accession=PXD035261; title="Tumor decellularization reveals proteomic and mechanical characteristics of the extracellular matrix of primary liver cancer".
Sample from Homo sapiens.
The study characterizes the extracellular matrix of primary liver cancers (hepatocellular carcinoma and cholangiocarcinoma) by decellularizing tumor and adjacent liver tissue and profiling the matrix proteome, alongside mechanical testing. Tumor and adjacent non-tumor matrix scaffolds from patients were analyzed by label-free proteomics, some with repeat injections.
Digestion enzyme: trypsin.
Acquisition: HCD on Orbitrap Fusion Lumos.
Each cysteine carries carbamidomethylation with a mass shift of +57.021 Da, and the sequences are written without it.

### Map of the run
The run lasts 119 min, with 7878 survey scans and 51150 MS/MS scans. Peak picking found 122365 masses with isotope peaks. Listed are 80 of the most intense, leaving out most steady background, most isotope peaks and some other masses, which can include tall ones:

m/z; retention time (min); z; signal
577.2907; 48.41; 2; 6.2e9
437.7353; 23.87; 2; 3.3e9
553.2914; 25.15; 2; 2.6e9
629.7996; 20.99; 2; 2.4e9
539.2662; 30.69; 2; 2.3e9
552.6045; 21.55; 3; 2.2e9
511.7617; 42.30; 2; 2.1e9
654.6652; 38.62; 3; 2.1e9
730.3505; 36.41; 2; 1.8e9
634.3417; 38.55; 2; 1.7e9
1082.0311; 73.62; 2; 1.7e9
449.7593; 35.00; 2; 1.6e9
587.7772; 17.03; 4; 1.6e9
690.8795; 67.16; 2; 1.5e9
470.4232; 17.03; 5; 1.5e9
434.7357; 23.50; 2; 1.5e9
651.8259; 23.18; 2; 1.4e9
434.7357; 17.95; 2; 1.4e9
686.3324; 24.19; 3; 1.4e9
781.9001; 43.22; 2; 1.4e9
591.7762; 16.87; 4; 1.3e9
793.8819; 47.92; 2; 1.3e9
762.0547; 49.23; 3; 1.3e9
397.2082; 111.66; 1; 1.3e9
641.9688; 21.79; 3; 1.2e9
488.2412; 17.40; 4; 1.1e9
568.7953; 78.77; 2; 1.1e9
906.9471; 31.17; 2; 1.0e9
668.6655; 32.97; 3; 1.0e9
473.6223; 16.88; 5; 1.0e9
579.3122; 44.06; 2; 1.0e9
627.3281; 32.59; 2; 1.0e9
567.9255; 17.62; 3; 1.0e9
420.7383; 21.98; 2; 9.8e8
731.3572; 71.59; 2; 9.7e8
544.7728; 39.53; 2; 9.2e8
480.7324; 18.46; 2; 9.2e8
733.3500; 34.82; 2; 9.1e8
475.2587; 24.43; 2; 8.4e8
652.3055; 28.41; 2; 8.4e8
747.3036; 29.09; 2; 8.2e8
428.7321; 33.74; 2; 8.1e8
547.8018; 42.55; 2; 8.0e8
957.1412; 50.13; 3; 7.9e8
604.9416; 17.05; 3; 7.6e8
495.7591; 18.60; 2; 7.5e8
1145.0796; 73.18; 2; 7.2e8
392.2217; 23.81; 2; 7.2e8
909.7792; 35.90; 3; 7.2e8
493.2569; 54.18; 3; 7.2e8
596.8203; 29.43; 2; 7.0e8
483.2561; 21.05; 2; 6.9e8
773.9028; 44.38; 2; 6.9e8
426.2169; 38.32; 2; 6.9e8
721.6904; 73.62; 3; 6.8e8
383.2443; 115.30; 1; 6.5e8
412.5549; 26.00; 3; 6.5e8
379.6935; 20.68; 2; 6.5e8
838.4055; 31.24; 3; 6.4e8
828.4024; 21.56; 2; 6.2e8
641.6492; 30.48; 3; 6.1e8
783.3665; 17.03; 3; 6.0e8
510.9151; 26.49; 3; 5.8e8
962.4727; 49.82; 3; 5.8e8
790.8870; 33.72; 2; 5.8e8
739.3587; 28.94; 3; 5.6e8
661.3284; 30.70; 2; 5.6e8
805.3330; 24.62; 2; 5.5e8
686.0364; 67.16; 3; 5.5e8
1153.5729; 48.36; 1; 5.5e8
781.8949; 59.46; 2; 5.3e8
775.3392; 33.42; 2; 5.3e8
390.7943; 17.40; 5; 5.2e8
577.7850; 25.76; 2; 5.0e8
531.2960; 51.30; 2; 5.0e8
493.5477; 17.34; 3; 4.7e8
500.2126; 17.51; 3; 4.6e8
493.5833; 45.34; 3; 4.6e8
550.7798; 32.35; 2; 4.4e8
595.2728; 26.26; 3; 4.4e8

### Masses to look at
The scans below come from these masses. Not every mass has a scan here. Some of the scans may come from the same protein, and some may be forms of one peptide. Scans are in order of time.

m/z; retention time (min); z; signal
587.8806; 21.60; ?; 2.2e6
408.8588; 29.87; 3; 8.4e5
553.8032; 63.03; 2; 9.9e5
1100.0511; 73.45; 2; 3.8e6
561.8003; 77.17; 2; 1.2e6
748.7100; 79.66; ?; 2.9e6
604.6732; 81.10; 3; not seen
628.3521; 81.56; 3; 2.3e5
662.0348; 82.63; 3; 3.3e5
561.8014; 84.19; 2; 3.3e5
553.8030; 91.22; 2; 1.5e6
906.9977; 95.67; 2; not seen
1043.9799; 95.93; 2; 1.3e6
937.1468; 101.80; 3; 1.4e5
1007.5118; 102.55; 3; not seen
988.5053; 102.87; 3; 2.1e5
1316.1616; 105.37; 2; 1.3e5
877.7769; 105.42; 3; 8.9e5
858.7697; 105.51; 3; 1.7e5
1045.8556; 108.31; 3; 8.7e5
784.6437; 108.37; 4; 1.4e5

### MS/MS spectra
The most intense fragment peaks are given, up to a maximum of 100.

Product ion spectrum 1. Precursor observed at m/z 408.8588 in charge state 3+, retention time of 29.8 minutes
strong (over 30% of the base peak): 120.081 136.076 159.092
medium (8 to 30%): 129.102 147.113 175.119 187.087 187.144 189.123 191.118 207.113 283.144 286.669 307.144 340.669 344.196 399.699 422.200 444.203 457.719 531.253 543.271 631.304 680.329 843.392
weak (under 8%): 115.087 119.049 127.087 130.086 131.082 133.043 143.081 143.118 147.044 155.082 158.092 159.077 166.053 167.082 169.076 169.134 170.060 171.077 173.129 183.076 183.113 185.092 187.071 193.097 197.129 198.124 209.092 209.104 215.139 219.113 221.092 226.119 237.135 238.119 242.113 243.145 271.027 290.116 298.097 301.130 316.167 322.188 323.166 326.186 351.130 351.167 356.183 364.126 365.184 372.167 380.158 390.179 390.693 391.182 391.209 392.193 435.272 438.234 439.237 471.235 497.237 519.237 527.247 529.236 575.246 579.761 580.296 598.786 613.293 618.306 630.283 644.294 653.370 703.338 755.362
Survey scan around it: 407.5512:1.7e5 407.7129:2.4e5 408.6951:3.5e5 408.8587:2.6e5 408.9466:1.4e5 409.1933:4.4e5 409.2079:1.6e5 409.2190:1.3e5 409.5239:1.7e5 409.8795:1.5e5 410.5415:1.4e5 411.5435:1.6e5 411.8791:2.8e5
Call: YFAYHVHCK
Certainty: secure, 99%
Protein: Collagen alpha-1(VIII) chain (COL8A1, P27658)
Peaks accounted for: 147.113 = y1 | 307.144 = y2 | 444.203 = y3 | 543.271 = y4 | 680.329 = y5 | 340.669 = y5^2+ | 843.392 = y6 | 422.200 = y6^2+ | 457.719 = y7^2+ | 531.253 = y8^2+ | 129.102 = y1-H2O | 130.086 = y1-NH3 | 290.116 = y2-NH3 | 283.144 = a2 | 191.118 = int(FA-CO) | 219.113 = int(FA) | 237.135 = int(HV) | 298.097 = int(HC) | 301.130 = int(YH) | 372.167 = int(AYH) | 471.235 = int(AYHV) | 519.237 = int(FAYH) | 120.081 = immonium F | 133.043 = immonium C(cam) | 136.076 = immonium Y

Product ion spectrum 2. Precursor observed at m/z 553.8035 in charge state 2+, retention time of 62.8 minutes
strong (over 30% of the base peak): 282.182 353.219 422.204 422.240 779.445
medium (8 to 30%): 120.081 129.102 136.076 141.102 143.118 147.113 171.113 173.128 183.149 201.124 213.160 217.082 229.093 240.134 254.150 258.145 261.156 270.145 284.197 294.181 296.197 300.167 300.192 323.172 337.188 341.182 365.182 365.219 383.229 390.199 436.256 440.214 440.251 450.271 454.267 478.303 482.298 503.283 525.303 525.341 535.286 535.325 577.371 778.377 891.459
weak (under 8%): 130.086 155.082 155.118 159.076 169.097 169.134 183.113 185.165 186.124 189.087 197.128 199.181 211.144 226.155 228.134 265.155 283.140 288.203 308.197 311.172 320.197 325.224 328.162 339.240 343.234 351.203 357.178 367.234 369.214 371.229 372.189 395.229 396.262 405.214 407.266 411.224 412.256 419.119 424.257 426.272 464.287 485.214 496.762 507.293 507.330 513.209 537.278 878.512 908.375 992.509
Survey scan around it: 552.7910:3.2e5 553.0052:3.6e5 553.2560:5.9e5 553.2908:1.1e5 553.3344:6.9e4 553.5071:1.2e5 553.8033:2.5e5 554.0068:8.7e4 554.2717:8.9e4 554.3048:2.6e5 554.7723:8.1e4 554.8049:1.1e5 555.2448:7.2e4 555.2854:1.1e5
Call: GGNVW[Oxidation]VALFK
Certainty: uncertain, 40%
Protein: Collagen alpha-1(VIII) chain (COL8A1, P27658), if the peptide is right
Peaks accounted for: 147.113 = y1 | 294.181 = y2 | 407.266 = y3 | 478.303 = y4 | 577.371 = y5 | 779.445 = y6 | 878.512 = y7 | 229.093 = b3 | 328.162 = b4 | 129.102 = y1-H2O | 130.086 = y1-NH3 | 513.209 = b5-NH3 | 300.167 = a4 | 120.081 = immonium F

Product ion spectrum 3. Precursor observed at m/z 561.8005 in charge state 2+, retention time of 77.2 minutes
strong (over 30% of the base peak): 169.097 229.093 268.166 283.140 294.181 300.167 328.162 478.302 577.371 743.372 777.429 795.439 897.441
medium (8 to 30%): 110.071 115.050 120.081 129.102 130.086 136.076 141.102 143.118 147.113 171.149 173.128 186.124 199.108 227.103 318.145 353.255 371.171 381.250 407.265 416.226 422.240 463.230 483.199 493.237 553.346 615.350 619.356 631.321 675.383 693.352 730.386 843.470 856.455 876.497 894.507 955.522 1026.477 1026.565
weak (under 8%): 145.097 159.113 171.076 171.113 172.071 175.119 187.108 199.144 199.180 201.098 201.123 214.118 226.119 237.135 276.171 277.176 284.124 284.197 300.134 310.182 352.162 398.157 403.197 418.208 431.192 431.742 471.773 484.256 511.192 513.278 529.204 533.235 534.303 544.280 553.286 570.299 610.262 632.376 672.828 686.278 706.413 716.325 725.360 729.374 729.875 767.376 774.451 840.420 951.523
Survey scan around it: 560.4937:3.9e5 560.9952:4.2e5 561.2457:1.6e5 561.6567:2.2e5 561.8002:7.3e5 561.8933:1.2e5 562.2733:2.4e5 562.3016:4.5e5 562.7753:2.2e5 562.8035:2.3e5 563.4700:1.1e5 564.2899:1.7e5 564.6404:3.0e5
Call: GGNVW[Dioxidation]VALFK
Certainty: probable, 90%
Protein: Collagen alpha-1(VIII) chain (COL8A1, P27658)
Peaks accounted for: 147.113 = y1 | 294.181 = y2 | 407.265 = y3 | 478.302 = y4 | 577.371 = y5 | 795.439 = y6 | 894.507 = y7 | 115.050 = b2 | 229.093 = b3 | 328.162 = b4 | 129.102 = y1-H2O | 130.086 = y1-NH3 | 276.171 = y2-H2O | 529.204 = b5-NH3 | 201.098 = a3 | 300.167 = a4 | 553.286 = prec-NH3^2+ | 284.197 = int(VAL) | 120.081 = immonium F

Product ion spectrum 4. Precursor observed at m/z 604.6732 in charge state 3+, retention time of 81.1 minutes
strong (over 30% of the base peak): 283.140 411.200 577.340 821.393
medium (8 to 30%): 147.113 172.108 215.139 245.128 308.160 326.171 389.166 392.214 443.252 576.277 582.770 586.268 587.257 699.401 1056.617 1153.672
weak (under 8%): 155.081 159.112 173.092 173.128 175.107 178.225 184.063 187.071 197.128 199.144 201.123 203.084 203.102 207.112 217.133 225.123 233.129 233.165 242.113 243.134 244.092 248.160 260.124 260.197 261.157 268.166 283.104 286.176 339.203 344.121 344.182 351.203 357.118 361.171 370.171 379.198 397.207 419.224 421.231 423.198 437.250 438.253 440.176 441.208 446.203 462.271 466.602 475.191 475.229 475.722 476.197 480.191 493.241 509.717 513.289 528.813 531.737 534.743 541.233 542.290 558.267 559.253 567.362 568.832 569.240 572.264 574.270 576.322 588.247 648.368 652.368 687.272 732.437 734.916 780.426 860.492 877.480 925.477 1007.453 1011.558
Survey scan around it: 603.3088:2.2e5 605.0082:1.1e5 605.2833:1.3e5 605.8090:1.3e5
Call: ELTAPFPPVGAPVKFNK
Certainty: secure, 99%
Protein: Collagen alpha-1(VIII) chain (COL8A1, P27658)
Peaks accounted for: 147.113 = y1 | 261.157 = y2 | 732.437 = y6 | 860.492 = y8 | 1056.617 = y10 | 528.813 = y10^2+ | 1153.672 = y11 | 577.340 = y11^2+ | 699.401 = y13^2+ | 734.916 = y14^2+ | 243.134 = b2 | 344.182 = b3 | 225.123 = b2-H2O | 326.171 = b3-H2O | 397.207 = b4-H2O | 215.139 = a2 | 268.166 = int(APV) | 286.176 = int(LTA) | 351.203 = int(PPVG)

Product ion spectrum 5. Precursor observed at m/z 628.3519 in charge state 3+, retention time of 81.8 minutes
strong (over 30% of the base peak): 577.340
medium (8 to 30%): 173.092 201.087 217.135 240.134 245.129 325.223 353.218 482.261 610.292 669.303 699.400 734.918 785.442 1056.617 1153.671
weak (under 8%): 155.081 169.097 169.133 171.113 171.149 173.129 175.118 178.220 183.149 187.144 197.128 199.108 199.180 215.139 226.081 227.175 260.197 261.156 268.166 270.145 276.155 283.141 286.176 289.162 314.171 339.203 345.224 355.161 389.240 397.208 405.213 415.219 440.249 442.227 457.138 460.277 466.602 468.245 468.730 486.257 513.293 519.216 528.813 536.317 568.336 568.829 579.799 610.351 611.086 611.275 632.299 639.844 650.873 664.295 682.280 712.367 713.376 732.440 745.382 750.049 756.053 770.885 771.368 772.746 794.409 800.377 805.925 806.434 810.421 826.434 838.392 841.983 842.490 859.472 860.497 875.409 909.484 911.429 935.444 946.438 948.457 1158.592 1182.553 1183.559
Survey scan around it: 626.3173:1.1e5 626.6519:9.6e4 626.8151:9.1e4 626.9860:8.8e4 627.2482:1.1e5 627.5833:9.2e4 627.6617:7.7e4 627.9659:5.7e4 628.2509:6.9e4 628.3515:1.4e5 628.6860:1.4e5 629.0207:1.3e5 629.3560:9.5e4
Against scan 4, the neutral mass is about 71.04 Da heavier. Recurring here: scan 4's y6, y8, y10, y10^2+, y11, y11^2+, y13^2+ and y14^2+. Shifted by that mass: that scan's b2 to 314.171 (b3 here), b3 to 415.219 (b4 here).
Call: AELTAPFPPVGAPVKFNK
Certainty: secure, 99%
Protein: Collagen alpha-1(VIII) chain (COL8A1, P27658)
Peaks accounted for: 261.156 = y2 | 536.317 = y4 | 732.440 = y6 | 860.497 = y8 | 1056.617 = y10 | 528.813 = y10^2+ | 1153.671 = y11 | 577.340 = y11^2+ | 650.873 = y12^2+ | 699.400 = y13^2+ | 734.918 = y14^2+ | 785.442 = y15^2+ | 841.983 = y16^2+ | 201.087 = b2 | 314.171 = b3 | 415.219 = b4 | 486.257 = b5 | 568.829 = y11-NH3^2+ | 397.208 = b4-H2O | 468.245 = b5-H2O | 712.367 = b7-H2O | 173.092 = a2 | 286.176 = a3 | 169.097 = int(AP) | 169.133 = int(PV-CO) | 187.144 = int(LT-CO) | 197.128 = int(PV) | 215.139 = int(LT) | 217.135 = int(PF-CO) | 245.129 = int(PF) | 268.166 = int(APV) | 270.145 = int(TAP) | 325.223 = int(PVK) | 842.490 = y16^2+ M+1

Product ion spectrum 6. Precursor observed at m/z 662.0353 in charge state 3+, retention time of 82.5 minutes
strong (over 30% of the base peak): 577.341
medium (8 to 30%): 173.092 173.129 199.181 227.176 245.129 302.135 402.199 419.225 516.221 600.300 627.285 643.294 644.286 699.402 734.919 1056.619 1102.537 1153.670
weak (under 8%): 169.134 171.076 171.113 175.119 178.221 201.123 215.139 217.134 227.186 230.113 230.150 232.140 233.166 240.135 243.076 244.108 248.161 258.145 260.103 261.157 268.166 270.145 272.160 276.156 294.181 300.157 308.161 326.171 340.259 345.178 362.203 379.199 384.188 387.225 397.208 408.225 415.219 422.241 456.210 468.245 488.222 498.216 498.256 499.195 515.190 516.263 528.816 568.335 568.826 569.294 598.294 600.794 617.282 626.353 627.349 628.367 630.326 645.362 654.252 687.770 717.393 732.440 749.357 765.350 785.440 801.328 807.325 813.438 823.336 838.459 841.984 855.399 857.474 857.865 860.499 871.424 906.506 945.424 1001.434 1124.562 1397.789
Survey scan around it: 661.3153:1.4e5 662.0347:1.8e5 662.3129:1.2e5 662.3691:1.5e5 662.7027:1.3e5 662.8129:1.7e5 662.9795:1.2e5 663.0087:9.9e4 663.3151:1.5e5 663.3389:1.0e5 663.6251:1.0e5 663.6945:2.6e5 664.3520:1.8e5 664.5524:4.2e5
Relative to scan 5, this peptide measures about 101.05 Da heavier. Shared peaks include that scan's y10, y10^2+, y11, y11^2+, y13^2+, y14^2+, y15^2+ and y16^2+. Shifted by that mass: scan 5's b2 to 302.135 (b3 here), b3 to 415.219 (b4 here), b4 to 516.263 (b5 here).
Call: TAELTAPFPPVGAPVKFNK
Certainty: secure, 99%
Protein: Collagen alpha-1(VIII) chain (COL8A1, P27658)
Peaks accounted for: 261.157 = y2 | 408.225 = y3 | 732.440 = y6 | 860.499 = y8 | 1056.619 = y10 | 528.816 = y10^2+ | 1153.670 = y11 | 577.341 = y11^2+ | 1397.789 = y13 | 699.402 = y13^2+ | 734.919 = y14^2+ | 785.440 = y15^2+ | 841.984 = y16^2+ | 906.506 = y17^2+ | 173.092 = b2 | 302.135 = b3 | 415.219 = b4 | 516.263 = b5 | 422.241 = y8-NH3^2+ | 568.826 = y11-NH3^2+ | 397.208 = b4-H2O | 498.256 = b5-H2O | 569.294 = b6-H2O | 387.225 = a4 | 268.166 = int(APV) | 270.145 = int(TAP) | 294.181 = int(PPV)

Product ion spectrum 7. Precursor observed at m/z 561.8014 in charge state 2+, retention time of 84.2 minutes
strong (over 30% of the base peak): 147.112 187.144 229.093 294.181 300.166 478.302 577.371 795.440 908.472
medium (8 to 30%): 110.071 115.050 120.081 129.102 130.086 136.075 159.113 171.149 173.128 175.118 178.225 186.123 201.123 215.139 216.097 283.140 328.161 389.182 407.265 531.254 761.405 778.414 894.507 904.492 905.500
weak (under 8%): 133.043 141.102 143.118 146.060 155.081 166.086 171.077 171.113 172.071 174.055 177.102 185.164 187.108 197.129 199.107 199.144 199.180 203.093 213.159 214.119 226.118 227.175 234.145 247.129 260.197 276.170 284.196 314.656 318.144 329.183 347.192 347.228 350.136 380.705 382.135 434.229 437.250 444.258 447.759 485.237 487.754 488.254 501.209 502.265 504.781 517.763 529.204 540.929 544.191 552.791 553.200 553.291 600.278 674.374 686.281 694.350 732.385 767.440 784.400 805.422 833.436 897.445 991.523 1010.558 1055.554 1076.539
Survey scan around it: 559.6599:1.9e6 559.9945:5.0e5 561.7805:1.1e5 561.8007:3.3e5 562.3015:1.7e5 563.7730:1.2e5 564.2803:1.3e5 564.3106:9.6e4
The same precursor as scan 3, but 7 min later. Recurring here: scan 3's b4, y1, y2, y3, y4, y5, y6 and y7.
Call: GGNVW[Dioxidation]VALFK
Certainty: probable, 90%
Protein: Collagen alpha-1(VIII) chain (COL8A1, P27658)
Peaks accounted for: 147.112 = y1 | 294.181 = y2 | 407.265 = y3 | 478.302 = y4 | 577.371 = y5 | 795.440 = y6 | 894.507 = y7 | 447.759 = y7^2+ | 504.781 = y8^2+ | 115.050 = b2 | 229.093 = b3 | 328.161 = b4 | 129.102 = y1-H2O | 130.086 = y1-NH3 | 276.170 = y2-H2O | 778.414 = y6-NH3 | 991.523 = y8-NH3 | 529.204 = b5-NH3 | 300.166 = a4 | 552.791 = prec-H2O^2+ | 553.291 = prec-NH3^2+ | 143.118 = int(VA-CO) | 171.113 = int(VA) | 172.071 = int(GN) | 186.123 = int(NV-CO) | 214.119 = int(NV) | 284.196 = int(VAL) | 318.144 = int(VW[Dioxidation]) | 389.182 = int(W[Dioxidation]VA) | 502.265 = int(W[Dioxidation]VAL) | 531.254 = int(NVW[Dioxidation]V) | 120.081 = immonium F

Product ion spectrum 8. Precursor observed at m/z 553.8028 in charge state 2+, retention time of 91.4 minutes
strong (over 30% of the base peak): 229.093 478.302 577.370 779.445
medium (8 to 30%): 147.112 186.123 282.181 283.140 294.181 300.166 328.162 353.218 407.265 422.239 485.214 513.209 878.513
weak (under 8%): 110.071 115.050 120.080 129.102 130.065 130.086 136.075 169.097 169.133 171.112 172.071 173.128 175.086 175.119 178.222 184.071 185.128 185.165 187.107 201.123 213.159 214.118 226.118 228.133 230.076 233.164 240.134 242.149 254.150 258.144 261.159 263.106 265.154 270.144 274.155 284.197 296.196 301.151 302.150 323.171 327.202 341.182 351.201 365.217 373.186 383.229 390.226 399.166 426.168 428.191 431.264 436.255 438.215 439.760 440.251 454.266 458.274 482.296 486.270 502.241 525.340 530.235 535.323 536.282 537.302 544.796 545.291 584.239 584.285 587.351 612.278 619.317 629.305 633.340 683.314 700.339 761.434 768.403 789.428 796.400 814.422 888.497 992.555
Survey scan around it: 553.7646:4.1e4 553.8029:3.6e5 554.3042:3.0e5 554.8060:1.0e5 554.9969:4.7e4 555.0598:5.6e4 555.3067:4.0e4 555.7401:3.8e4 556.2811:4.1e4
Against scan 3, the neutral mass is about 16.00 Da lighter. Shared peaks include that scan's b2, b3, b4, y1, y2, y3, y4 and y5. Shifted by that mass: scan 3's y6 to 779.445, y7 to 878.513.
Call: GGNVW[Oxidation]VALFK
Certainty: probable, 90%
Protein: Collagen alpha-1(VIII) chain (COL8A1, P27658)
Peaks accounted for: 147.112 = y1 | 294.181 = y2 | 407.265 = y3 | 478.302 = y4 | 577.370 = y5 | 779.445 = y6 | 390.226 = y6^2+ | 878.513 = y7 | 439.760 = y7^2+ | 992.555 = y8 | 115.050 = b2 | 229.093 = b3 | 328.162 = b4 | 530.235 = b5 | 629.305 = b6 | 700.339 = b7 | 129.102 = y1-H2O | 130.086 = y1-NH3 | 513.209 = b5-NH3 | 612.278 = b6-NH3 | 683.314 = b7-NH3 | 796.400 = b8-NH3 | 300.166 = a4 | 502.241 = a5 | 544.796 = prec-H2O^2+ | 545.291 = prec-NH3^2+ | 171.112 = int(VA) | 172.071 = int(GN) | 185.128 = int(AL) | 186.123 = int(NV-CO) | 214.118 = int(NV) | 233.164 = int(LF-CO) | 261.159 = int(LF) | 274.155 = int(VW[Oxidation]-CO) | 284.197 = int(VAL) | 302.150 = int(VW[Oxidation]) | 373.186 = int(W[Oxidation]VA) | 431.264 = int(VALF) | 486.270 = int(W[Oxidation]VAL) | 120.080 = immonium F

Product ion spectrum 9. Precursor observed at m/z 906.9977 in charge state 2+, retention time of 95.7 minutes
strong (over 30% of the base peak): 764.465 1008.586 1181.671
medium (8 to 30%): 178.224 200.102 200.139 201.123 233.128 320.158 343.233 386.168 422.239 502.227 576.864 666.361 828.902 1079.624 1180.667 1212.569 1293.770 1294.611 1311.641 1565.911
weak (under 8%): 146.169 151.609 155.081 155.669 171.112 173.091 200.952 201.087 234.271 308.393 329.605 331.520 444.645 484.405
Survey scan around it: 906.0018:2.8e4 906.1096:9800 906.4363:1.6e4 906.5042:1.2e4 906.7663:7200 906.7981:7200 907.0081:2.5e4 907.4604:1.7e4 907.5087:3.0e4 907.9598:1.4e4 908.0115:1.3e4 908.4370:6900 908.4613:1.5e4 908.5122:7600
Call: AFTAELTAPFPPVGAPVK
Certainty: probable, 90%
Protein: Collagen alpha-1(VIII) chain (COL8A1, P27658)
Peaks accounted for: 343.233 = y3 | 764.465 = y8 | 1008.586 = y10 | 1079.624 = y11 | 1180.667 = y12 | 320.158 = b3 | 502.227 = b5-H2O | 155.081 = int(TA-H2O) | 173.091 = int(TA) | 201.087 = int(AE) | 422.239 = int(PPVGA) | 1181.671 = y12 M+1

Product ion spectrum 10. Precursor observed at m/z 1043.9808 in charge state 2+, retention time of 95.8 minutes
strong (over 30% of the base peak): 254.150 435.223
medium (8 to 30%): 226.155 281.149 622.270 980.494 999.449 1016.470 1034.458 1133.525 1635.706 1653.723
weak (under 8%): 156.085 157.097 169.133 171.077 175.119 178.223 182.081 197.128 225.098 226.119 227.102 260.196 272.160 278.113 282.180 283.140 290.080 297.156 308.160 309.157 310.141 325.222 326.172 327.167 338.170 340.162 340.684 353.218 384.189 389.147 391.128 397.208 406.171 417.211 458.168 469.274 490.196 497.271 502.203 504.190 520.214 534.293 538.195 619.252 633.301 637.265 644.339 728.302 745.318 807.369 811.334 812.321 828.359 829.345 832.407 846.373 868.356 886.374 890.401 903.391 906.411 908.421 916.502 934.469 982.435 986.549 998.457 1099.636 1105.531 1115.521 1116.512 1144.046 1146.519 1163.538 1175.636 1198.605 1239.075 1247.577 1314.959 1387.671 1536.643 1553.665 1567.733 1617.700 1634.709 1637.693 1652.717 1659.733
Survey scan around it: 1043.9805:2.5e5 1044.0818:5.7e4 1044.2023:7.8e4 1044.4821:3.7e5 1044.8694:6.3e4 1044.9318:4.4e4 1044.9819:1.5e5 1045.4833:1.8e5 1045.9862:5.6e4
Call: QNYNPQTGIFTCEVPGVY
Certainty: secure, 99%
Protein: Collagen alpha-1(VIII) chain (COL8A1, P27658)
Peaks accounted for: 182.081 = y1 | 281.149 = y2 | 338.170 = y3 | 435.223 = y4 | 534.293 = y5 | 1567.733 = y14 | 406.171 = b3 | 520.214 = b4 | 745.318 = b6 | 846.373 = b7 | 903.391 = b8 | 1016.470 = b9 | 1163.538 = b10 | 1553.665 = b13 | 1652.717 = b14 | 417.211 = y4-H2O | 906.411 = y8-H2O | 225.098 = b2-H2O | 389.147 = b3-NH3 | 502.203 = b4-H2O | 728.302 = b6-NH3 | 828.359 = b7-H2O | 829.345 = b7-NH3 | 886.374 = b8-NH3 | 998.457 = b9-H2O | 999.449 = b9-NH3 | 1146.519 = b10-NH3 | 1247.577 = b11-NH3 | 1536.643 = b13-NH3 | 1634.709 = b14-H2O | 1635.706 = b14-NH3 | 157.097 = int(GV) | 169.133 = int(VP-CO) | 197.128 = int(VP) | 226.119 = int(PQ) | 254.150 = int(VPG) | 272.160 = int(TGI) | 278.113 = int(NY) | 290.080 = int(CE) | 308.160 = int(EVP-H2O) | 309.157 = int(PQT-H2O) | 326.172 = int(EVP) | 327.167 = int(PQT) | 340.162 = int(NPQ) | 353.218 = int(VPGV) | 384.189 = int(PQTG) | 391.128 = int(TCE) | 490.196 = int(TCEV) | 497.271 = int(PQTGI) | 538.195 = int(FTCE) | 644.339 = int(PQTGIF) | 1653.723 = b14 M+1

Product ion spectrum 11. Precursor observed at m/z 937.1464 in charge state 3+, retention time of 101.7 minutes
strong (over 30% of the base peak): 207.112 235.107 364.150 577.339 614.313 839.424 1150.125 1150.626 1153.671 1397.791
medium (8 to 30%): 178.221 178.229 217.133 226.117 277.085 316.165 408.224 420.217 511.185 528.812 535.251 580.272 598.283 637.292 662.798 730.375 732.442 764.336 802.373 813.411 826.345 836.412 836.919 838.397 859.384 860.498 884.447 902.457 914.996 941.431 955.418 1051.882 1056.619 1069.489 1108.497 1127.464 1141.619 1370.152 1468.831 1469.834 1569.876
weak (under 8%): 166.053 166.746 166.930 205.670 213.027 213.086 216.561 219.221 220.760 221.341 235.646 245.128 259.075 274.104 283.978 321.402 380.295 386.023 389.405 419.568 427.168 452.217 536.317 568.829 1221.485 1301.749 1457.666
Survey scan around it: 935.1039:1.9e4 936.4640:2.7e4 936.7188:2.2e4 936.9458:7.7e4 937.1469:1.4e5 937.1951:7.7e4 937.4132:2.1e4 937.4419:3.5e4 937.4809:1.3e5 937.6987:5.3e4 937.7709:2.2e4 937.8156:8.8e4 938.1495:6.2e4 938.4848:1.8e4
Against scan 6, this peptide measures about 825.33 Da heavier. The peaks in common include scan 6's y3, y6, y8, y10, y10^2+, y11, y11^2+ and y13. Moved by the same mass: that scan's b3 to 1127.464 (b10 here).
Call: AYEM[Oxidation]PAFTAELTAPFPPVGAPVKFNK
Certainty: secure, 99%
Protein: Collagen alpha-1(VIII) chain (COL8A1, P27658)
Peaks accounted for: 408.224 = y3 | 536.317 = y4 | 732.442 = y6 | 860.498 = y8 | 1056.619 = y10 | 528.812 = y10^2+ | 1153.671 = y11 | 577.339 = y11^2+ | 1397.791 = y13 | 1468.831 = y14 | 1569.876 = y15 | 1150.125 = y22^2+ | 235.107 = b2 | 364.150 = b3 | 511.185 = b4 | 826.345 = b7 | 1127.464 = b10 | 568.829 = y11-NH3^2+ | 1141.619 = y22-NH3^2+ | 207.112 = a2 | 217.133 = int(PF-CO) | 226.117 = int(GAP) | 245.128 = int(PF) | 259.075 = int(EM[Oxidation]-H2O) | 277.085 = int(EM[Oxidation]) | 316.165 = int(PAF) | 1150.626 = y22^2+ M+1 | 1469.834 = y14 M+1

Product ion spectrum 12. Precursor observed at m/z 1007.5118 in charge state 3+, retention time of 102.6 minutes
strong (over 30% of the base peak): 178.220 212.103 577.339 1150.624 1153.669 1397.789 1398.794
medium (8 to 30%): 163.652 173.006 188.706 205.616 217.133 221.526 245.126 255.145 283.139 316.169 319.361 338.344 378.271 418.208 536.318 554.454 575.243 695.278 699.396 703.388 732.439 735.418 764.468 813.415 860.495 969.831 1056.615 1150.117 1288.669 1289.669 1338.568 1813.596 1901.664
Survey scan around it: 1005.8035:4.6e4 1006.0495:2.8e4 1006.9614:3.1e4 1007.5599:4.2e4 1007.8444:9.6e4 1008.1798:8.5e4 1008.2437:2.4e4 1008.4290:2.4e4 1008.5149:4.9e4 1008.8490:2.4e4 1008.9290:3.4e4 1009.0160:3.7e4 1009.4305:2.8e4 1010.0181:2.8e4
Against scan 11, this peptide measures about 211.10 Da heavier. The peaks in common include that scan's y4, y6, y8, y10, y11, y11^2+, y13 and y22^2+. Moved by the same mass: that scan's b3 to 575.243 (b6 here), b10 to 1338.568 (b13 here).
Call: GGPAYEM[Oxidation]PAFTAELTAPFPPVGAPVKFNK
Certainty: probable, 85%
Protein: Collagen alpha-1(VIII) chain (COL8A1, P27658)
Peaks accounted for: 536.318 = y4 | 732.439 = y6 | 860.495 = y8 | 1056.615 = y10 | 1153.669 = y11 | 577.339 = y11^2+ | 1397.789 = y13 | 699.396 = y13^2+ | 1150.117 = y22^2+ | 212.103 = b3 | 283.139 = b4 | 575.243 = b6 | 1338.568 = b13 | 255.145 = a4 | 217.133 = int(PF-CO) | 245.126 = int(PF) | 1398.794 = y13 M+1

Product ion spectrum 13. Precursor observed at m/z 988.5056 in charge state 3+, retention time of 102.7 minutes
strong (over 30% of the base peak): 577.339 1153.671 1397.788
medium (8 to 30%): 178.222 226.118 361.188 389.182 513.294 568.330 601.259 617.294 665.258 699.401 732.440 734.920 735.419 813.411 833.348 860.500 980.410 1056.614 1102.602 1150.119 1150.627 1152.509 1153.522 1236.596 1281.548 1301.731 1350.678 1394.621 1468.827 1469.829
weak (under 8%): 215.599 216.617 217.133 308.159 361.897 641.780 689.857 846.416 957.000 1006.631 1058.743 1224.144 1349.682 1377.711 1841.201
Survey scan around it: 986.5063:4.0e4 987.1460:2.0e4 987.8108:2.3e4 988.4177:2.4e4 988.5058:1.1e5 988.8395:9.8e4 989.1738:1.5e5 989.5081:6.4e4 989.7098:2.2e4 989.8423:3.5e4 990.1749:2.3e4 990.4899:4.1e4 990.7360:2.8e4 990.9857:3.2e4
Against scan 12, the neutral mass is about 57.02 Da lighter. Recurring here: that scan's y6, y8, y10, y11, y11^2+, y13, y13^2+ and y22^2+. Moved by the same mass: that scan's b4 to 226.118 (b3 here), b13 to 1281.548 (b12 here).
Call: GPAYEM[Oxidation]PAFTAELTAPFPPVGAPVKFNK
Certainty: secure, 98%
Protein: Collagen alpha-1(VIII) chain (COL8A1, P27658)
Peaks accounted for: 732.440 = y6 | 860.500 = y8 | 1056.614 = y10 | 1153.671 = y11 | 577.339 = y11^2+ | 1397.788 = y13 | 699.401 = y13^2+ | 1468.827 = y14 | 734.920 = y14^2+ | 1150.119 = y22^2+ | 226.118 = b3 | 389.182 = b4 | 665.258 = b6 | 833.348 = b8 | 980.410 = b9 | 1152.509 = b11 | 1281.548 = b12 | 1394.621 = b13 | 601.259 = b6-CH4SO | 361.188 = a4 | 617.294 = int(PAFTAE) | 735.419 = y14^2+ M+1 | 1150.627 = y22^2+ M+1 | 1469.829 = y14 M+1

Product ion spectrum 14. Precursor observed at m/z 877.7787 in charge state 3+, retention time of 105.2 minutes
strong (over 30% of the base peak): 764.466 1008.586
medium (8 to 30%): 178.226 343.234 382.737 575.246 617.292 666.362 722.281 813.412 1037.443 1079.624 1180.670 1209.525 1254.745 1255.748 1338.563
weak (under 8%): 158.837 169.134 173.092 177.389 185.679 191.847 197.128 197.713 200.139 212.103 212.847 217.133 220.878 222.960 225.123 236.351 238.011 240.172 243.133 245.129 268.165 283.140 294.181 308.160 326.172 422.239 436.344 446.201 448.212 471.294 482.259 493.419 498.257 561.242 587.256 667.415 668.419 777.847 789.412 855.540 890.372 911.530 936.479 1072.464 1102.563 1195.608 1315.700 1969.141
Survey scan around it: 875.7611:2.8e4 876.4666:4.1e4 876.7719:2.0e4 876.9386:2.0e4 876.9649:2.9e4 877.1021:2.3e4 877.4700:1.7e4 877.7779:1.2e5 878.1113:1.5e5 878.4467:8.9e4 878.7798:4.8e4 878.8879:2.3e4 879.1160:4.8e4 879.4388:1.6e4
Against scan 12, this peptide measures about 389.20 Da lighter. Recurring here: that scan's b3, b4, b6 and b13. Shifted by that mass, divided by the ion's charge: that scan's y6 to 343.234 (y3 here), y8 to 471.294 (y5 here), y10 to 667.415 (y7 here), y11 to 764.466 (y8 here), y11^2+ to 382.737 (y8^2+ here).
Call: GGPAYEM[Oxidation]PAFTAELTAPFPPVGAPVK
Certainty: secure, 98%
Protein: Collagen alpha-1(VIII) chain (COL8A1, P27658)
Peaks accounted for: 343.234 = y3 | 471.294 = y5 | 667.415 = y7 | 764.466 = y8 | 382.737 = y8^2+ | 911.530 = y9 | 1008.586 = y10 | 1079.624 = y11 | 1180.670 = y12 | 212.103 = b3 | 283.140 = b4 | 446.201 = b5 | 575.246 = b6 | 722.281 = b7 | 890.372 = b9 | 1037.443 = b10 | 1209.525 = b12 | 1338.563 = b13 | 169.134 = int(PV-CO) | 173.092 = int(TA) | 197.128 = int(PV) | 217.133 = int(PF-CO) | 225.123 = int(EL-H2O) | 243.133 = int(EL) | 245.129 = int(PF) | 268.165 = int(APV) | 294.181 = int(PPV) | 422.239 = int(PPVGA) | 617.292 = int(PAFTAE)

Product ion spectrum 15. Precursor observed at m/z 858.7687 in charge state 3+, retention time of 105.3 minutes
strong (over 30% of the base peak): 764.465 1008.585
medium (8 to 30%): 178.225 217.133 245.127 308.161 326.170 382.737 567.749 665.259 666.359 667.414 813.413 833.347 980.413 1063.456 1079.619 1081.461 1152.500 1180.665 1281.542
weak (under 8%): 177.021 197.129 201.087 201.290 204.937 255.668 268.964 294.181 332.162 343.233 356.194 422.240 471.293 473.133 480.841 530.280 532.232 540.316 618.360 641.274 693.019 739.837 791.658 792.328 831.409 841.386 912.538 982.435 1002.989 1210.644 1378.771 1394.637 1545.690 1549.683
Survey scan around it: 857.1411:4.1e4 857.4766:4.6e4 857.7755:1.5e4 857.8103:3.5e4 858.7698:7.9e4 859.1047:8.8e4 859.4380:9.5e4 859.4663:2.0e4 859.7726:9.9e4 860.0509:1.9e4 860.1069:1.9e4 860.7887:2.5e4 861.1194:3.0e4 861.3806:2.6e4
Relative to scan 14, the neutral mass is about 57.03 Da lighter. Recurring here: scan 14's y3, y5, y7, y8, y8^2+, y10, y11 and y12. Moved by the same mass: scan 14's b7 to 665.259 (b6 here), b9 to 833.347 (b8 here), b10 to 980.413 (b9 here), b12 to 1152.500 (b11 here), b13 to 1281.542 (b12 here).
Call: GPAYEM[Oxidation]PAFTAELTAPFPPVGAPVK
Certainty: favoured, 70%
Other candidates: GP[Oxidation]AYEMPAFTAELTAPFPPVGAPVK (outside chance, 25%)
Protein: Collagen alpha-1(VIII) chain (COL8A1, P27658)
Fragments explained for the leading candidate: 343.233 = y3 | 471.293 = y5 | 667.414 = y7 | 764.465 = y8 | 382.737 = y8^2+ | 1008.585 = y10 | 1079.619 = y11 | 540.316 = y11^2+ | 1180.665 = y12 | 665.259 = b6 | 833.347 = b8 | 980.413 = b9 | 1081.461 = b10 | 1152.500 = b11 | 1281.542 = b12 | 1394.637 = b13 | 1063.456 = b10-H2O | 197.129 = int(PV) | 201.087 = int(AE) | 217.133 = int(PF-CO) | 245.127 = int(PF) | 294.181 = int(PPV) | 332.162 = int(PAY) | 422.240 = int(PPVGA)

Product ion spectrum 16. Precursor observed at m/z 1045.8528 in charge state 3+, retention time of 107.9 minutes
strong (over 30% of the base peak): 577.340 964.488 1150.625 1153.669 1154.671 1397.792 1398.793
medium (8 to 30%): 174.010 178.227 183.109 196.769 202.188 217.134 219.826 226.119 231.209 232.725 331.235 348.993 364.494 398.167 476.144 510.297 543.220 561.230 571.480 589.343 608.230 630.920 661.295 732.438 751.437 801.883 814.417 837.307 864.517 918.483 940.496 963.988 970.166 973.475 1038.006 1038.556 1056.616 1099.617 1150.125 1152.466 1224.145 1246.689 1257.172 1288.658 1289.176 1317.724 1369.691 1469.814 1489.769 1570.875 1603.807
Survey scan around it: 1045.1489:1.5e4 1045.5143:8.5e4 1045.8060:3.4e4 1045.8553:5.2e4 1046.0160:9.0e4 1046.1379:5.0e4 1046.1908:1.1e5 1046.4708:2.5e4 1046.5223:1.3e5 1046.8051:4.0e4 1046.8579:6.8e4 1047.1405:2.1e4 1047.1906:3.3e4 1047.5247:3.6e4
Compared with scan 12, this peptide measures about 115.02 Da heavier. The peaks in common include scan 12's y6, y10, y11, y11^2+, y13 and y22^2+. Moved by the same mass: that scan's b4 to 398.167 (b5 here).
Call: N[Deamidated]GGPAYEM[Oxidation]PAFTAELTAPFPPVGAPVKFNK
Certainty: probable, 85%
Protein: Collagen alpha-1(VIII) chain (COL8A1, P27658)
Peaks accounted for: 732.438 = y6 | 1056.616 = y10 | 1153.669 = y11 | 577.340 = y11^2+ | 1397.792 = y13 | 1150.125 = y22^2+ | 1369.691 = y25^2+ | 398.167 = b5 | 561.230 = b6 | 837.307 = b8 | 1152.466 = b11 | 543.220 = b6-H2O | 226.119 = int(GPA) | 1150.625 = y22^2+ M+1 | 1154.671 = y11 M+1 | 1398.793 = y13 M+1

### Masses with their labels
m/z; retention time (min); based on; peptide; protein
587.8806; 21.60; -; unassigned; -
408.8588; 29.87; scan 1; YFAYHVHCK; COL8A1
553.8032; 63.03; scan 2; GGNVW[Oxidation]VALFK (only a guess); COL8A1, if the peptide is right
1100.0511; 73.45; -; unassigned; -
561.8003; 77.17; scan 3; GGNVW[Dioxidation]VALFK; COL8A1
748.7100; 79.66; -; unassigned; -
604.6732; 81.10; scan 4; ELTAPFPPVGAPVKFNK; COL8A1
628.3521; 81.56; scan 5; AELTAPFPPVGAPVKFNK; COL8A1
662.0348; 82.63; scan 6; TAELTAPFPPVGAPVKFNK; COL8A1
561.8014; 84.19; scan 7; GGNVW[Dioxidation]VALFK; COL8A1
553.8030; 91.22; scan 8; GGNVW[Oxidation]VALFK; COL8A1
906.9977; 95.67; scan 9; AFTAELTAPFPPVGAPVK; COL8A1
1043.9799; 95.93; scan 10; QNYNPQTGIFTCEVPGVY; COL8A1
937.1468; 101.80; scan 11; AYEM[Oxidation]PAFTAELTAPFPPVGAPVKFNK; COL8A1
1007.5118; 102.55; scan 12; GGPAYEM[Oxidation]PAFTAELTAPFPPVGAPVKFNK; COL8A1
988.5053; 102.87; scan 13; GPAYEM[Oxidation]PAFTAELTAPFPPVGAPVKFNK; COL8A1
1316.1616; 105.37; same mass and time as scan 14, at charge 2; GGPAYEM[Oxidation]PAFTAELTAPFPPVGAPVK; COL8A1
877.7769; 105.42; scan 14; GGPAYEM[Oxidation]PAFTAELTAPFPPVGAPVK; COL8A1
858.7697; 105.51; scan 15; GPAYEM[Oxidation]PAFTAELTAPFPPVGAPVK (site uncertain); COL8A1
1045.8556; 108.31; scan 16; N[Deamidated]GGPAYEM[Oxidation]PAFTAELTAPFPPVGAPVKFNK; COL8A1
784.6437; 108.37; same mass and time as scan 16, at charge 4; N[Deamidated]GGPAYEM[Oxidation]PAFTAELTAPFPPVGAPVKFNK; COL8A1

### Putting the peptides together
- Scans 1, 3, 4, 5, 6, 7, 8, 9, 10, 11, 12, 13, 14, 15 and 16: 13 peptides of Collagen alpha-1(VIII) chain (COL8A1, P27658). These scans cover residues 608-637 and 644-680 of its 744 residues. Scan 2 may belong here too.